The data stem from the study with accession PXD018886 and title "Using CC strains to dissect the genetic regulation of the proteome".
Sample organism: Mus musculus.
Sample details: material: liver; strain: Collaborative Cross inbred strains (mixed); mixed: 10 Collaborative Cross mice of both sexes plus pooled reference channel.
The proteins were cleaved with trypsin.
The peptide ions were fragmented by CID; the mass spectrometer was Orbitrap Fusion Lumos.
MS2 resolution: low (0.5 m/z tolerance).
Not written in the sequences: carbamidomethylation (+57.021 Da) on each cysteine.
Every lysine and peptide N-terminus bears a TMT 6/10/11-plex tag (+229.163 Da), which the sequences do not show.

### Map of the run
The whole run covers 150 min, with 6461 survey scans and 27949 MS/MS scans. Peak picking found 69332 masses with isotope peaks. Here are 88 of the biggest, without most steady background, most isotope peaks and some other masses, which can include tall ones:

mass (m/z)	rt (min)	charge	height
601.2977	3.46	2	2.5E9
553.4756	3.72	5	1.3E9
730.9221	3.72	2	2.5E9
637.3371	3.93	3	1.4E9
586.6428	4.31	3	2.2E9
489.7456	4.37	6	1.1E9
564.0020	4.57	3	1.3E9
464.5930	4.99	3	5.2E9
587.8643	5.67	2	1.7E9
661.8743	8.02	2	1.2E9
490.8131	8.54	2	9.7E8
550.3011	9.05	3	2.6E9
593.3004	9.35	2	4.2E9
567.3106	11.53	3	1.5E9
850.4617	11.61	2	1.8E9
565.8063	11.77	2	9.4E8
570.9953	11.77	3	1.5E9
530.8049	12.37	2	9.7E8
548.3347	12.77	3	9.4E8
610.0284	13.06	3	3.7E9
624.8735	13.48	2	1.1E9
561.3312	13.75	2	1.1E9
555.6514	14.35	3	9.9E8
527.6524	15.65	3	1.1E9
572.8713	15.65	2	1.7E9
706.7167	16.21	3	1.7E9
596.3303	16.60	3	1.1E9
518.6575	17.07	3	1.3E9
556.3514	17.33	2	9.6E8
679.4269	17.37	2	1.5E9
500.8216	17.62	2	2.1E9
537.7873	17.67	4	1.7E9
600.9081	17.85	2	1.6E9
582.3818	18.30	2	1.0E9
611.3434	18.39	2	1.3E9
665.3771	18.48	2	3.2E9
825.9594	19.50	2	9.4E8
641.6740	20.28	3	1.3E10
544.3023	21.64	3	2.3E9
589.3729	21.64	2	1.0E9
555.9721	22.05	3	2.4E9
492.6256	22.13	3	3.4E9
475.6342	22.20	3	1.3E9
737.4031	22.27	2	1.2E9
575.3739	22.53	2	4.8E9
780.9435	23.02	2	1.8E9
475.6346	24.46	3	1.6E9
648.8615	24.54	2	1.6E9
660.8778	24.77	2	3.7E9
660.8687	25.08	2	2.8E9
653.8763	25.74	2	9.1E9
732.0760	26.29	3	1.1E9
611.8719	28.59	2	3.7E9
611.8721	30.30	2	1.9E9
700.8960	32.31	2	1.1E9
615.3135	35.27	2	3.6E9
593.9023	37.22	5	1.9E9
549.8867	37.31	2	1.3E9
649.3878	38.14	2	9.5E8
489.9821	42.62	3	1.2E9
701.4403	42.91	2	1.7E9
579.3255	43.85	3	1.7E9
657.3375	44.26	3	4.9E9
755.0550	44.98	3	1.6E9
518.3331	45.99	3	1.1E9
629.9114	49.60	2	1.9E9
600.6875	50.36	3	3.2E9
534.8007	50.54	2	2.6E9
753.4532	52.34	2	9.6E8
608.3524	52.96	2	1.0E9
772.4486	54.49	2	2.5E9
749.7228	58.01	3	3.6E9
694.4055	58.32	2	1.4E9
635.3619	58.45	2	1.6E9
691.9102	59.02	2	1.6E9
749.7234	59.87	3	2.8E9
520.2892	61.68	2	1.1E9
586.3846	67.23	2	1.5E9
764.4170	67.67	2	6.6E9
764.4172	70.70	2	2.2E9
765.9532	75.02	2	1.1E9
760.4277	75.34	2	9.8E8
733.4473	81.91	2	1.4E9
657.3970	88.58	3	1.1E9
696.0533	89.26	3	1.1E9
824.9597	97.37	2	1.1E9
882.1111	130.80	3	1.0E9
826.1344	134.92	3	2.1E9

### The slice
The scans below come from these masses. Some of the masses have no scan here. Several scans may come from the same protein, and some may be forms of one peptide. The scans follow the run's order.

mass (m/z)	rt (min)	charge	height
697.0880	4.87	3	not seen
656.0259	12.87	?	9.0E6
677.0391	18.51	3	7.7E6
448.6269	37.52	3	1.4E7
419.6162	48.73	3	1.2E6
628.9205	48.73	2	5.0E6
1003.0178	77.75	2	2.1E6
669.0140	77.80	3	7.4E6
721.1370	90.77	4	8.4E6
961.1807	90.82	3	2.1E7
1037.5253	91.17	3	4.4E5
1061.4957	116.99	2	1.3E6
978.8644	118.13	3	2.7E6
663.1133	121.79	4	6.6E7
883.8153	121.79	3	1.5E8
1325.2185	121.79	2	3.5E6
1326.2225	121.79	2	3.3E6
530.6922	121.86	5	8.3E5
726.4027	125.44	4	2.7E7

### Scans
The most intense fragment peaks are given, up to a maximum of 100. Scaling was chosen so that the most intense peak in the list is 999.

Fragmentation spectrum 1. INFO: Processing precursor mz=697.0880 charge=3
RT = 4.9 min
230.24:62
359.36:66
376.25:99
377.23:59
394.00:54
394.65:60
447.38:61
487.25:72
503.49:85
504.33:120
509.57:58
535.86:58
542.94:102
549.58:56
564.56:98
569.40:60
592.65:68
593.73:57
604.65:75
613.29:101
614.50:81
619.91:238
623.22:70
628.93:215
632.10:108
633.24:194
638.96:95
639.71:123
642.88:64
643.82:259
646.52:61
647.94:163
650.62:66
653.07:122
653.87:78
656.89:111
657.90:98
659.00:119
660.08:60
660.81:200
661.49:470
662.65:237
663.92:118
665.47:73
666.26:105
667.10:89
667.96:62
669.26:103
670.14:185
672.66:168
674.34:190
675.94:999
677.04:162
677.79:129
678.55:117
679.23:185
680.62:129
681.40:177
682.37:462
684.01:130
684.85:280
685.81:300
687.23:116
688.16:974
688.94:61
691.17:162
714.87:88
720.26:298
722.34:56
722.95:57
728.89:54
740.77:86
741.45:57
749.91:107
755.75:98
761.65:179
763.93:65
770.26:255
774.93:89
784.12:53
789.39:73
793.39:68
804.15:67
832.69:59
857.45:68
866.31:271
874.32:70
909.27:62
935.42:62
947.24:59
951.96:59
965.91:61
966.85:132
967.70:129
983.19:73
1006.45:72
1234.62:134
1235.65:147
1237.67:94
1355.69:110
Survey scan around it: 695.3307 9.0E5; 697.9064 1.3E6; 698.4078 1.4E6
Identified fragments: 376.25 [y1]; 503.49 [y7 2+]; 504.33 [y2]; 542.94 [b6 2+]; 619.91 [b8-H2O 2+]; 628.93 [b8 2+]; 633.24 [y3]; 685.81 [b9 2+]; 691.17 [p-H2O 3+]; 720.26 [y4 or b10-H2O 2+]; 728.89 [b10 2+]; 793.39 [b11 2+]; 857.45 [b12 2+]
Sequence: KAEPVTATLSEQK
How sure: confident, 98%
From: Alpha/beta-tubulin-N-acetyltransferase 9 (Nat9, Q3UG98)

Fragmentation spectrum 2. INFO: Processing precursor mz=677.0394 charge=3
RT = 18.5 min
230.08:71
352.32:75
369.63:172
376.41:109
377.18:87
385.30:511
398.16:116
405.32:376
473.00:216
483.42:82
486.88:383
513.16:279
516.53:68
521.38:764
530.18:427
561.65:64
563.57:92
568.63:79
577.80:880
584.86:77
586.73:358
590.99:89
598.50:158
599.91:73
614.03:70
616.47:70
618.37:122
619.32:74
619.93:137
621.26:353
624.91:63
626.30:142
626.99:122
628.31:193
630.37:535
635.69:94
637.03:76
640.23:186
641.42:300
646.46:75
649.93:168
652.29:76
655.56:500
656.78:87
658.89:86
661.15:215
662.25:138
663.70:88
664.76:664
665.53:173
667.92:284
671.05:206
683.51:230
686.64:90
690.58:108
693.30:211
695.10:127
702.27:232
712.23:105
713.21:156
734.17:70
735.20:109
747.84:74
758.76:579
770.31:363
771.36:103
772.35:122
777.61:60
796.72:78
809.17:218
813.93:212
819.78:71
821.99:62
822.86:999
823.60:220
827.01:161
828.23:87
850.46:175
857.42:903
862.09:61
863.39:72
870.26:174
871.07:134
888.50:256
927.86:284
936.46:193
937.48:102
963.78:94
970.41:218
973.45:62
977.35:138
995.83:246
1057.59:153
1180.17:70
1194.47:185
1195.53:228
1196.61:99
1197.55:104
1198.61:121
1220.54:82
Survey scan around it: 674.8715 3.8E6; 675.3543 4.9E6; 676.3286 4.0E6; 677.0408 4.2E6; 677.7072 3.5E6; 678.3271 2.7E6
Identified fragments: 369.63 [b6 2+]; 385.30 [y3]; 405.32 [b7 2+]; 486.88 [b8 2+]; 513.16 [y4]; 521.38 [b9-H2O 2+]; 530.18 [b9 2+]; 577.80 [b10-H2O 2+]; 586.73 [b10 2+]; 621.26 [b11-H2O 2+]; 626.30 [y5]; 630.37 [b11 2+]; 646.46 [y12 2+]; 664.76 [b12-H2O 2+]; 671.05 [p-H2O 3+]; 683.51 [y6]; 702.27 [b13 2+]; 758.76 [b14 2+]; 770.31 [y7]; 771.36 [y7 iso1]; 822.86 [b15 2+]; 857.42 [y8]; 927.86 [b17 2+]; 970.41 [y9]; 1057.59 [y10]; 1220.54 [y11]
Sequence: GGHSLGAYSISSGIQPIR
How sure: confident, 99%
From: Alanine aminotransferase 1 (Gpt, Q8QZR5)

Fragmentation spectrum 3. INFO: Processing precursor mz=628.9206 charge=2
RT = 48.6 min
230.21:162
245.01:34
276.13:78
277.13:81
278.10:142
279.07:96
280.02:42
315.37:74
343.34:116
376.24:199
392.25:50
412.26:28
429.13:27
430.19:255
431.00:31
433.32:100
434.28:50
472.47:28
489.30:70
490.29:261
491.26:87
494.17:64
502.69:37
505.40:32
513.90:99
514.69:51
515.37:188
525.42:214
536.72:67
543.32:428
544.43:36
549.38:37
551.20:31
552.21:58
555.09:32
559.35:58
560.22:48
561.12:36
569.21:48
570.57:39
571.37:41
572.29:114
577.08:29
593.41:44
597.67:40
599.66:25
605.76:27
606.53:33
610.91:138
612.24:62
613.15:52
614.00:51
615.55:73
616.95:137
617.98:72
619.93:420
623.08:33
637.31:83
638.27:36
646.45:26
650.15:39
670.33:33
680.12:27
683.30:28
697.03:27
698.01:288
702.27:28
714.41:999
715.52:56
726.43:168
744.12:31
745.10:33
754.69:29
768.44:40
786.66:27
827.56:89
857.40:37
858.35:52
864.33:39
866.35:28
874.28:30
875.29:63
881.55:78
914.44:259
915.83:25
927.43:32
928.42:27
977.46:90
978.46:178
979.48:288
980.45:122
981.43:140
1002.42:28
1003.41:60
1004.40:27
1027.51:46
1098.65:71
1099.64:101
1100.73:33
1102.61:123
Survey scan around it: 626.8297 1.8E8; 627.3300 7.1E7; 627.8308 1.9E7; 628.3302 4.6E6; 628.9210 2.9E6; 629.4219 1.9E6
Identified fragments: 343.34 [b1]; 376.24 [y1]; 412.26 [b2-H2O]; 430.19 [b2]; 431.00 [b2 iso1]; 489.30 [y2]; 515.37 [a3]; 525.42 [b3-H2O]; 543.32 [b3]; 544.43 [b3 iso1]; 619.93 [p-H2O 2+]; 714.41 [y4]; 715.52 [y4 iso1]; 768.44 [b5]; 827.56 [y5]; 881.55 [b6]; 914.44 [y6]
Sequence: ISIPQIK
How sure: confident, 99%
From: Vacuolar protein sorting 13D (Vps13d, B1ART2)

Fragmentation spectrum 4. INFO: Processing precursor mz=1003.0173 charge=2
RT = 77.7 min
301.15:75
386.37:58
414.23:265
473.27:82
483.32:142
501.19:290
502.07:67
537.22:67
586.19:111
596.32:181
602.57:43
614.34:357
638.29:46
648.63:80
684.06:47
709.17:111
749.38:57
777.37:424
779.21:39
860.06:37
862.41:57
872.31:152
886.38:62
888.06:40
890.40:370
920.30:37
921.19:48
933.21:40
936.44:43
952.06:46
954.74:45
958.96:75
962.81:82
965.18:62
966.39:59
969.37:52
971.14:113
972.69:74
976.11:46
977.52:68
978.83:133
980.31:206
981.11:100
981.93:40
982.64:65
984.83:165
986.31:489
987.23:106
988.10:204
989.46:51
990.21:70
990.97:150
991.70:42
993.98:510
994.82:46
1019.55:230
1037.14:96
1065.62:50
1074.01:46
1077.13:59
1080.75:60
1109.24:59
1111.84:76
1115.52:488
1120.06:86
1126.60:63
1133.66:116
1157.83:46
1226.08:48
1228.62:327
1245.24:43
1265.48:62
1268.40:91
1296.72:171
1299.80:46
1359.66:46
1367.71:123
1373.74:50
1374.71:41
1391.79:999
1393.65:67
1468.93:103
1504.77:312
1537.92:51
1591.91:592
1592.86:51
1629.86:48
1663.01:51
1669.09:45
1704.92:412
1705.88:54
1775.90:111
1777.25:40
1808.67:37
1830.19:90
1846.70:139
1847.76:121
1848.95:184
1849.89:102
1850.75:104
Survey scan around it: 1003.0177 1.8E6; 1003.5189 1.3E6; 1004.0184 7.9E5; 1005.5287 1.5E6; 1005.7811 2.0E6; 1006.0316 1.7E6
Identified fragments: 386.37 [a2]; 414.23 [b2]; 473.27 [a3]; 483.32 [b3-H2O]; 501.19 [b3]; 502.07 [b3 iso1]; 537.22 [y5]; 586.19 [a4]; 596.32 [b4-H2O]; 614.34 [b4]; 638.29 [y6]; 709.17 [y7]; 749.38 [a5]; 777.37 [b5]; 862.41 [a6]; 872.31 [y8]; 890.40 [b6]; 969.37 [y9-NH3]; 986.31 [y9]; 987.23 [y9 iso1]; 991.70 [a7]; 993.98 [p-H2O 2+]; 1019.55 [b7]; 1115.52 [y10]; 1133.66 [b8]; 1228.62 [y11]; 1296.72 [b9]; 1367.71 [b10]; 1391.79 [y12]; 1468.93 [b11]; 1504.77 [y13]; 1591.91 [y14]; 1592.86 [y14 iso1]; 1704.92 [y15]; 1705.88 [y15 iso1]
Sequence: ALSIYLENYATSMGSR
How sure: confident, 99%
From: T-complex protein 1 subunit alpha (Tcp1, P11983)

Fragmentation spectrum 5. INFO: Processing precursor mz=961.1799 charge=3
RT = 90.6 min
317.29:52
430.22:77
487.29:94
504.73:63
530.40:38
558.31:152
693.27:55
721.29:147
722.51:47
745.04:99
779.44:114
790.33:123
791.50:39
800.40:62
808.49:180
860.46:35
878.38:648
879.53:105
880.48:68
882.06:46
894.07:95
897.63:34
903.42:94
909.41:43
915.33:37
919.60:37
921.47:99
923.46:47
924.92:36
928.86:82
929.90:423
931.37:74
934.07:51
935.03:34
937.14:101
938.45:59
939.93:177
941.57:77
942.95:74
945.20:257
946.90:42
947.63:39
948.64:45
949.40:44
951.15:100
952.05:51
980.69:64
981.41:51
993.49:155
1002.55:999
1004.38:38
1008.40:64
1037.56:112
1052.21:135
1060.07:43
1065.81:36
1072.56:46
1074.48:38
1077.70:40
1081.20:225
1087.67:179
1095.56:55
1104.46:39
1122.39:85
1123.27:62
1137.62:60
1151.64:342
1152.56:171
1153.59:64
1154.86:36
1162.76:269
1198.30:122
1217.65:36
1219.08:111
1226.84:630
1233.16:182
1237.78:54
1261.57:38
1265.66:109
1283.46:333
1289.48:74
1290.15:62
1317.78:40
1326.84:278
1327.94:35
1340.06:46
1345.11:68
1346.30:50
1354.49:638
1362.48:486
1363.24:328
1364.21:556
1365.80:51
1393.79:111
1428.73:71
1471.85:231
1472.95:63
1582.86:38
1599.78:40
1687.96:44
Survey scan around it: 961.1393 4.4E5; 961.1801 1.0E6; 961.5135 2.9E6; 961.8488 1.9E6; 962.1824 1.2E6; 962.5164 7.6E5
Identified fragments: 317.29 [b1]; 430.22 [b2]; 487.29 [b3]; 558.31 [b4]; 721.29 [b5 or y19 3+]; 745.04 [y12 2+]; 779.44 [y6]; 790.33 [b6-H2O]; 791.50 [b6-H2O iso1]; 808.49 [b6]; 860.46 [y7-H2O]; 878.38 [y7]; 879.53 [y7 iso1]; 894.07 [y15 2+]; 903.42 [b7-H2O]; 921.47 [b7]; 945.20 [b16 2+]; 993.49 [y8]; 1002.55 [b17 2+]; 1037.56 [y18 2+]; 1052.21 [b18 2+]; 1081.20 [y19 2+]; 1087.67 [b19 2+]; 1095.56 [b9]; 1104.46 [y9-H2O]; 1122.39 [y9]; 1123.27 [y9 iso1]; 1151.64 [b20 2+]; 1162.76 [y20 2+]; 1198.30 [y21 2+]; 1226.84 [y22 2+]; 1233.16 [b21 2+]; 1261.57 [y10-NH3]; 1265.66 [b11]; 1283.46 [y23 2+]; 1354.49 [b23 2+]; 1393.79 [b12]; 1599.78 [y13-NH3]
Sequence: SLGAYSISSGIQPIREDVAQYIER
How sure: confident, 99%
From: Alanine aminotransferase 1 (Gpt, Q8QZR5)

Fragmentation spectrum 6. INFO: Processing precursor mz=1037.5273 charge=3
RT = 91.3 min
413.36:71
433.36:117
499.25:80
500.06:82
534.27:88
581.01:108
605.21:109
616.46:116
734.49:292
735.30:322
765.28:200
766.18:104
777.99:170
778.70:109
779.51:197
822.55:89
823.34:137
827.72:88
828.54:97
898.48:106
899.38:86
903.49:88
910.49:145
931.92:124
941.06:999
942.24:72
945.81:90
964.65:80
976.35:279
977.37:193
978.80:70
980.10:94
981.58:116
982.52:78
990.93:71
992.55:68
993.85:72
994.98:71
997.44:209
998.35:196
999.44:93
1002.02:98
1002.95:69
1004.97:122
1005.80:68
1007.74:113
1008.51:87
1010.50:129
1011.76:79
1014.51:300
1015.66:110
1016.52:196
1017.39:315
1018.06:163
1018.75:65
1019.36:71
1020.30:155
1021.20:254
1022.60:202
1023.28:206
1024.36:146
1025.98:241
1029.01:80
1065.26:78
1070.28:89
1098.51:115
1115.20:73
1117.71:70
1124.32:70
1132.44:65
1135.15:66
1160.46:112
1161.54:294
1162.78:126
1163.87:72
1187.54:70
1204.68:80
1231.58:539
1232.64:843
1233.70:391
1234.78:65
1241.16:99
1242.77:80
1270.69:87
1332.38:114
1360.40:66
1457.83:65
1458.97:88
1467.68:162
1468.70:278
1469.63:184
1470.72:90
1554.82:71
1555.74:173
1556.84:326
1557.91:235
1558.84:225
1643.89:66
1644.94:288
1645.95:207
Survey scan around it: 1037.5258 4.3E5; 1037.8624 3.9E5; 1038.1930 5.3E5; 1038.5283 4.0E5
Identified fragments: 433.36 [y2]; 534.27 [y3]; 605.21 [y4]; 734.49 [y11 2+]; 765.28 [y5]; 766.18 [y5 iso1]; 777.99 [y12 2+]; 778.70 [b12 2+]; 822.55 [b13 2+]; 827.72 [y13 2+]; 898.48 [b6]; 976.35 [y16 2+]; 978.80 [b16 2+]; 997.44 [b7]; 1160.46 [b8]; 1231.58 [b9]; 1457.83 [b11]; 1467.68 [y11]; 1554.82 [y12]; 1556.84 [b12]; 1557.91 [b12 iso1]; 1643.89 [b13]
Sequence: LGPCLQVYAPEVSPESIM(ox)ECATGK
How sure: confident, 99%
From: Gamma-interferon-inducible lysosomal thiol reductase (Ifi30, Q9ESY9)

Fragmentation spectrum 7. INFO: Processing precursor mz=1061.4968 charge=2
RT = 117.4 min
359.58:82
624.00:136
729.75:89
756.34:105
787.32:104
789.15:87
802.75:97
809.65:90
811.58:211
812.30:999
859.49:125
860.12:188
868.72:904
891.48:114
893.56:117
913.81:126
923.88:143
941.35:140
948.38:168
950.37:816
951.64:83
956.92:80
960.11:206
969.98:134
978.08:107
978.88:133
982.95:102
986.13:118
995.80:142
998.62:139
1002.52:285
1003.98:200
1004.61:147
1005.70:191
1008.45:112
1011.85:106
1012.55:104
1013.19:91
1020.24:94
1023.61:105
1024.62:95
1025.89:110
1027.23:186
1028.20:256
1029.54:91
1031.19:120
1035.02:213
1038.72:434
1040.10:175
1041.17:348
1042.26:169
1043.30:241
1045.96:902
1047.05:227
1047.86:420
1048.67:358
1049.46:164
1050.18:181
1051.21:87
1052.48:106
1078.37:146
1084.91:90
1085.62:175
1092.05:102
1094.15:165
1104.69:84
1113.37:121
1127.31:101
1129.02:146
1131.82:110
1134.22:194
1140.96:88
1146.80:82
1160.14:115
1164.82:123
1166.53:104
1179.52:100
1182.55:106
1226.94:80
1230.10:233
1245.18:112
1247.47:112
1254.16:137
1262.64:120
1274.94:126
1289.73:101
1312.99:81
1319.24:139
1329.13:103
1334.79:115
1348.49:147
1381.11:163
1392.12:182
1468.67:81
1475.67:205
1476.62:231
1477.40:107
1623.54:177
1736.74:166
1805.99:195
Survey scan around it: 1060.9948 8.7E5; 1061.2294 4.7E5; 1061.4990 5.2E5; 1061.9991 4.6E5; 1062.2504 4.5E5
Identified fragments: -
Sequence: no peptide assigned

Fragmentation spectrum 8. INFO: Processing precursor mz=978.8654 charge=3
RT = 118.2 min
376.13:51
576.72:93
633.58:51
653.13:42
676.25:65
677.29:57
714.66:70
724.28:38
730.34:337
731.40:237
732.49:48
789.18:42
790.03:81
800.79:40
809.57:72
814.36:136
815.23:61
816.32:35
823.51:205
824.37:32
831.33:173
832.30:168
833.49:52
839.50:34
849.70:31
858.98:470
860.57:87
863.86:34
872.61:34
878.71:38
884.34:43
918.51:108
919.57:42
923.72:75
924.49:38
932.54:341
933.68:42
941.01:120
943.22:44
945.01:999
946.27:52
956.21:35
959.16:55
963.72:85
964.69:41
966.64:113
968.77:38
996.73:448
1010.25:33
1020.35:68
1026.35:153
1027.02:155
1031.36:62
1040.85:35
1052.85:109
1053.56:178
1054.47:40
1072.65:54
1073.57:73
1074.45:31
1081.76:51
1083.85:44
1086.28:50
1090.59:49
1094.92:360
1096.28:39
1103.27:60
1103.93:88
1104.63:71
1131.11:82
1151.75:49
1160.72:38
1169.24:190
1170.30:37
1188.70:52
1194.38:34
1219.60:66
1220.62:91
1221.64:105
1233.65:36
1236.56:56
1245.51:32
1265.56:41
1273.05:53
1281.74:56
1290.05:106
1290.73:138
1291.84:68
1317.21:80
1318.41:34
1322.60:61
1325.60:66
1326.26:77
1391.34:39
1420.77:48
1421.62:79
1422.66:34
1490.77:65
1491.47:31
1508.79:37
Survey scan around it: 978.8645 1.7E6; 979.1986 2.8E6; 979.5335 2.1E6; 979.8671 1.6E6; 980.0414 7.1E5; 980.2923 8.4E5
Identified fragments: -
Sequence: none found

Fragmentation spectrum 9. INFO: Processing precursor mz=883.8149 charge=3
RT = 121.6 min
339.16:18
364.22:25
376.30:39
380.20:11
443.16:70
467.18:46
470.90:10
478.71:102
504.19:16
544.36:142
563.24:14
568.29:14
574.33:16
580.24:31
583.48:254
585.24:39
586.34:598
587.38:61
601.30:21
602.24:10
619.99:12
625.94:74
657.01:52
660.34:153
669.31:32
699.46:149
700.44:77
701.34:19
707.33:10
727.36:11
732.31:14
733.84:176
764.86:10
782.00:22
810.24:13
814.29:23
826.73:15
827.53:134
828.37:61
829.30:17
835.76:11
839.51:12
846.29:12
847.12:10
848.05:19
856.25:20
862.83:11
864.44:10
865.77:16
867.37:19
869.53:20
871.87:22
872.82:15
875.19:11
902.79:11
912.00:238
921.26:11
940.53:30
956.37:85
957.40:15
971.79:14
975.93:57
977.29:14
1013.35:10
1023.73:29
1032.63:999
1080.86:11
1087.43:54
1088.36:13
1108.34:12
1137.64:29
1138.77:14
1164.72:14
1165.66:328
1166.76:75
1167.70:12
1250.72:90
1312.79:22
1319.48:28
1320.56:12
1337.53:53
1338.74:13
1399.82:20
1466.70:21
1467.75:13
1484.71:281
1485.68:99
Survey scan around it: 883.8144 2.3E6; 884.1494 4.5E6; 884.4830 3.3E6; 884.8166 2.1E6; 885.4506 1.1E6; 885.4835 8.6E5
Identified fragments: 376.30 [y1]; 443.16 [b6 2+]; 478.71 [b7 2+]; 544.36 [b8 2+]; 583.48 [y8 2+]; 586.34 [y3]; 587.38 [y3 iso1]; 601.30 [b3]; 602.24 [b3 iso1]; 625.94 [b9 2+]; 657.01 [y9 2+]; 660.34 [b10-H2O 2+]; 669.31 [b10 2+]; 699.46 [y4]; 733.84 [b11-H2O 2+]; 782.00 [y11 2+]; 827.53 [y5]; 912.00 [b14 2+ or y14 2+]; 940.53 [y6]; 956.37 [b7]; 957.40 [b7 iso1]; 1032.63 [b16 2+]; 1087.43 [b8]; 1088.36 [b8 iso1]; 1137.64 [b18 2+]; 1165.66 [y8]; 1166.76 [y8 iso1]; 1250.72 [b9]; 1312.79 [y9]; 1319.48 [b10-H2O]; 1337.53 [b10]; 1399.82 [y10]; 1466.70 [b11-H2O]; 1467.75 [b11-H2O iso1]; 1484.71 [b11]; 1485.68 [b11 iso1]
Sequence: CNPVQGAMYSFPQIQLPLK
How sure: confident, 99%
From: Alanine aminotransferase 1 (Gpt, Q8QZR5)

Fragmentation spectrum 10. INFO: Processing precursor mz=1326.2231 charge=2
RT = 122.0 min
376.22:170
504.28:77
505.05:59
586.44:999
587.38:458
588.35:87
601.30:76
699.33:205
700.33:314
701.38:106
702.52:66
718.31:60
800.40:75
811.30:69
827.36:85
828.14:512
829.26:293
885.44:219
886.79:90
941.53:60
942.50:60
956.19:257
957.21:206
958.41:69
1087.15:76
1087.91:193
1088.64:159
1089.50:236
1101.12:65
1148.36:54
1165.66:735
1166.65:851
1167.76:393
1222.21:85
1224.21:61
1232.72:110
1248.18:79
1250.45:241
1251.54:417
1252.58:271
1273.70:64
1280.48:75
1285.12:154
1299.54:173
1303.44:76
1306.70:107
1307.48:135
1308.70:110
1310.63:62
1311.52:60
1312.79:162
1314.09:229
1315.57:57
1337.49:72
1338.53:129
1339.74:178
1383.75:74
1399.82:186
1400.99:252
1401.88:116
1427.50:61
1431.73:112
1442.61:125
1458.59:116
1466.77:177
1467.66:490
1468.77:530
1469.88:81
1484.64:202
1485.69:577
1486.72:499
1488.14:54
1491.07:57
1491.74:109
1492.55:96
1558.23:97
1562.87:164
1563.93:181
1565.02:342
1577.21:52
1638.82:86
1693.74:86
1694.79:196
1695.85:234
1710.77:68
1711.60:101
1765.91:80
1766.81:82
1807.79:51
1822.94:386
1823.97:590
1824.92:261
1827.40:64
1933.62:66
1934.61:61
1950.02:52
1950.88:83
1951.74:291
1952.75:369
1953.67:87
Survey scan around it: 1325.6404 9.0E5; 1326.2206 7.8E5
Identified fragments: 376.22 [y1]; 504.28 [b2]; 586.44 [y3]; 587.38 [y3 iso1]; 601.30 [b3]; 699.33 [y4]; 700.33 [b4]; 701.38 [b4 iso1]; 800.40 [a5]; 811.30 [b5-NH3]; 827.36 [y5]; 828.14 [b5]; 829.26 [b5 iso1]; 885.44 [b6]; 956.19 [b7]; 1165.66 [y8]; 1250.45 [b9]; 1312.79 [y9]; 1337.49 [b10]; 1399.82 [y10]; 1467.66 [b11-NH3]; 1468.77 [b11-NH3 iso1]; 1484.64 [b11]; 1562.87 [y11]; 1693.74 [y12]; 1822.94 [b14]; 1950.02 [y15]; 1950.88 [b15]
Sequence: CNPVQGAMYSFPQIQLPLK picked at isotope +2
How sure: fairly confident, 95%
From: Alanine aminotransferase 1 (Gpt, Q8QZR5)

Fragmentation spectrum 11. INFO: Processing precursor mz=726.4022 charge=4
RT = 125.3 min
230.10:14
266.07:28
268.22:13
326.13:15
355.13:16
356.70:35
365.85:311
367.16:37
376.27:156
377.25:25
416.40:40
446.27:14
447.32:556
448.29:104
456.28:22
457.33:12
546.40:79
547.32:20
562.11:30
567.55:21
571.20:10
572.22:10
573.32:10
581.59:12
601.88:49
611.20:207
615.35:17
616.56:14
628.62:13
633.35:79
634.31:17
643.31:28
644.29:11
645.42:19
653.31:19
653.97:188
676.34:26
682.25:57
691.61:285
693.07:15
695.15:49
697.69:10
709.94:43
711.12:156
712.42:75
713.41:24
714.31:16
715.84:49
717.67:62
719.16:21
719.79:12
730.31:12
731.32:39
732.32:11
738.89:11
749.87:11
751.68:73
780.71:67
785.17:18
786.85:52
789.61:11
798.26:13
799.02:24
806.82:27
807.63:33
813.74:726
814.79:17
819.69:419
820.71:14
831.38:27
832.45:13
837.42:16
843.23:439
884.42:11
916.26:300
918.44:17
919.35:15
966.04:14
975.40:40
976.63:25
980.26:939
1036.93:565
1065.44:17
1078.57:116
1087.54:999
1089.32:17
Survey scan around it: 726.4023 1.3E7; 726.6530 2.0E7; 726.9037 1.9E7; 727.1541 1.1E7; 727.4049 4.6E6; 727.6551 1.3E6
Identified fragments: 365.85 [y5 2+]; 376.27 [y1]; 377.25 [y1 iso1]; 416.40 [y6 2+]; 447.32 [y2]; 448.29 [y2 iso1]; 546.40 [y3]; 547.32 [y3 iso1]; 633.35 [y4]; 634.31 [y4 iso1]; 676.34 [b4]; 712.42 [y5-H2O]; 831.38 [y6]; 832.45 [y6 iso1]; 916.26 [b14 2+]; 975.40 [b7]; 980.26 [b15 2+]; 1036.93 [b16 2+]; 1087.54 [b17 2+]
Sequence: AIFDLEGWQVSHAFQITPSVAK
How sure: confident, 99%
From: Alpha-tocopherol transfer protein (Ttpa, Q8BWP5)

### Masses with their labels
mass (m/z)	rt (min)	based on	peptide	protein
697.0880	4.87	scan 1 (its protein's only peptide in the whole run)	KAEPVTATLSEQK	Nat9 (rests on one peptide)
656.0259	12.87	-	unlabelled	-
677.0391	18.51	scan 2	GGHSLGAYSISSGIQPIR	Gpt
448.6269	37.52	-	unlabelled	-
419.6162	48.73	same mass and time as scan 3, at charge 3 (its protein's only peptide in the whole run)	ISIPQIK	Vps13d (rests on one peptide)
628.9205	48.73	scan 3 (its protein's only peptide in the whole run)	ISIPQIK	Vps13d (rests on one peptide)
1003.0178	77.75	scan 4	ALSIYLENYATSMGSR	Tcp1
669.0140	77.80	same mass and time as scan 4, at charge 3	ALSIYLENYATSMGSR	Tcp1
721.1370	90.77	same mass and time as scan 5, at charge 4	SLGAYSISSGIQPIREDVAQYIER	Gpt
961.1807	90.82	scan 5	SLGAYSISSGIQPIREDVAQYIER	Gpt
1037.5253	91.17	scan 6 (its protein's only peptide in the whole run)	LGPCLQVYAPEVSPESIM(ox)ECATGK	Ifi30 (rests on one peptide)
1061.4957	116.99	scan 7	unlabelled	-
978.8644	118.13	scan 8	unlabelled	-
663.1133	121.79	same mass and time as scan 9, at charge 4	CNPVQGAMYSFPQIQLPLK	Gpt
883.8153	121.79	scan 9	CNPVQGAMYSFPQIQLPLK	Gpt
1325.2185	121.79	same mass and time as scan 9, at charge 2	CNPVQGAMYSFPQIQLPLK	Gpt
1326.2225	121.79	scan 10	CNPVQGAMYSFPQIQLPLK picked at isotope +2	Gpt
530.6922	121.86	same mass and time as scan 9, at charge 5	CNPVQGAMYSFPQIQLPLK	Gpt
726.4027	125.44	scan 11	AIFDLEGWQVSHAFQITPSVAK	Ttpa

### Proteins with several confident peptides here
- Scans 2, 5, 9 and 10: 3 peptides of Alanine aminotransferase 1 (Gpt, Q8QZR5). These scans cover residues 116-142 and 405-423 of its 496 residues.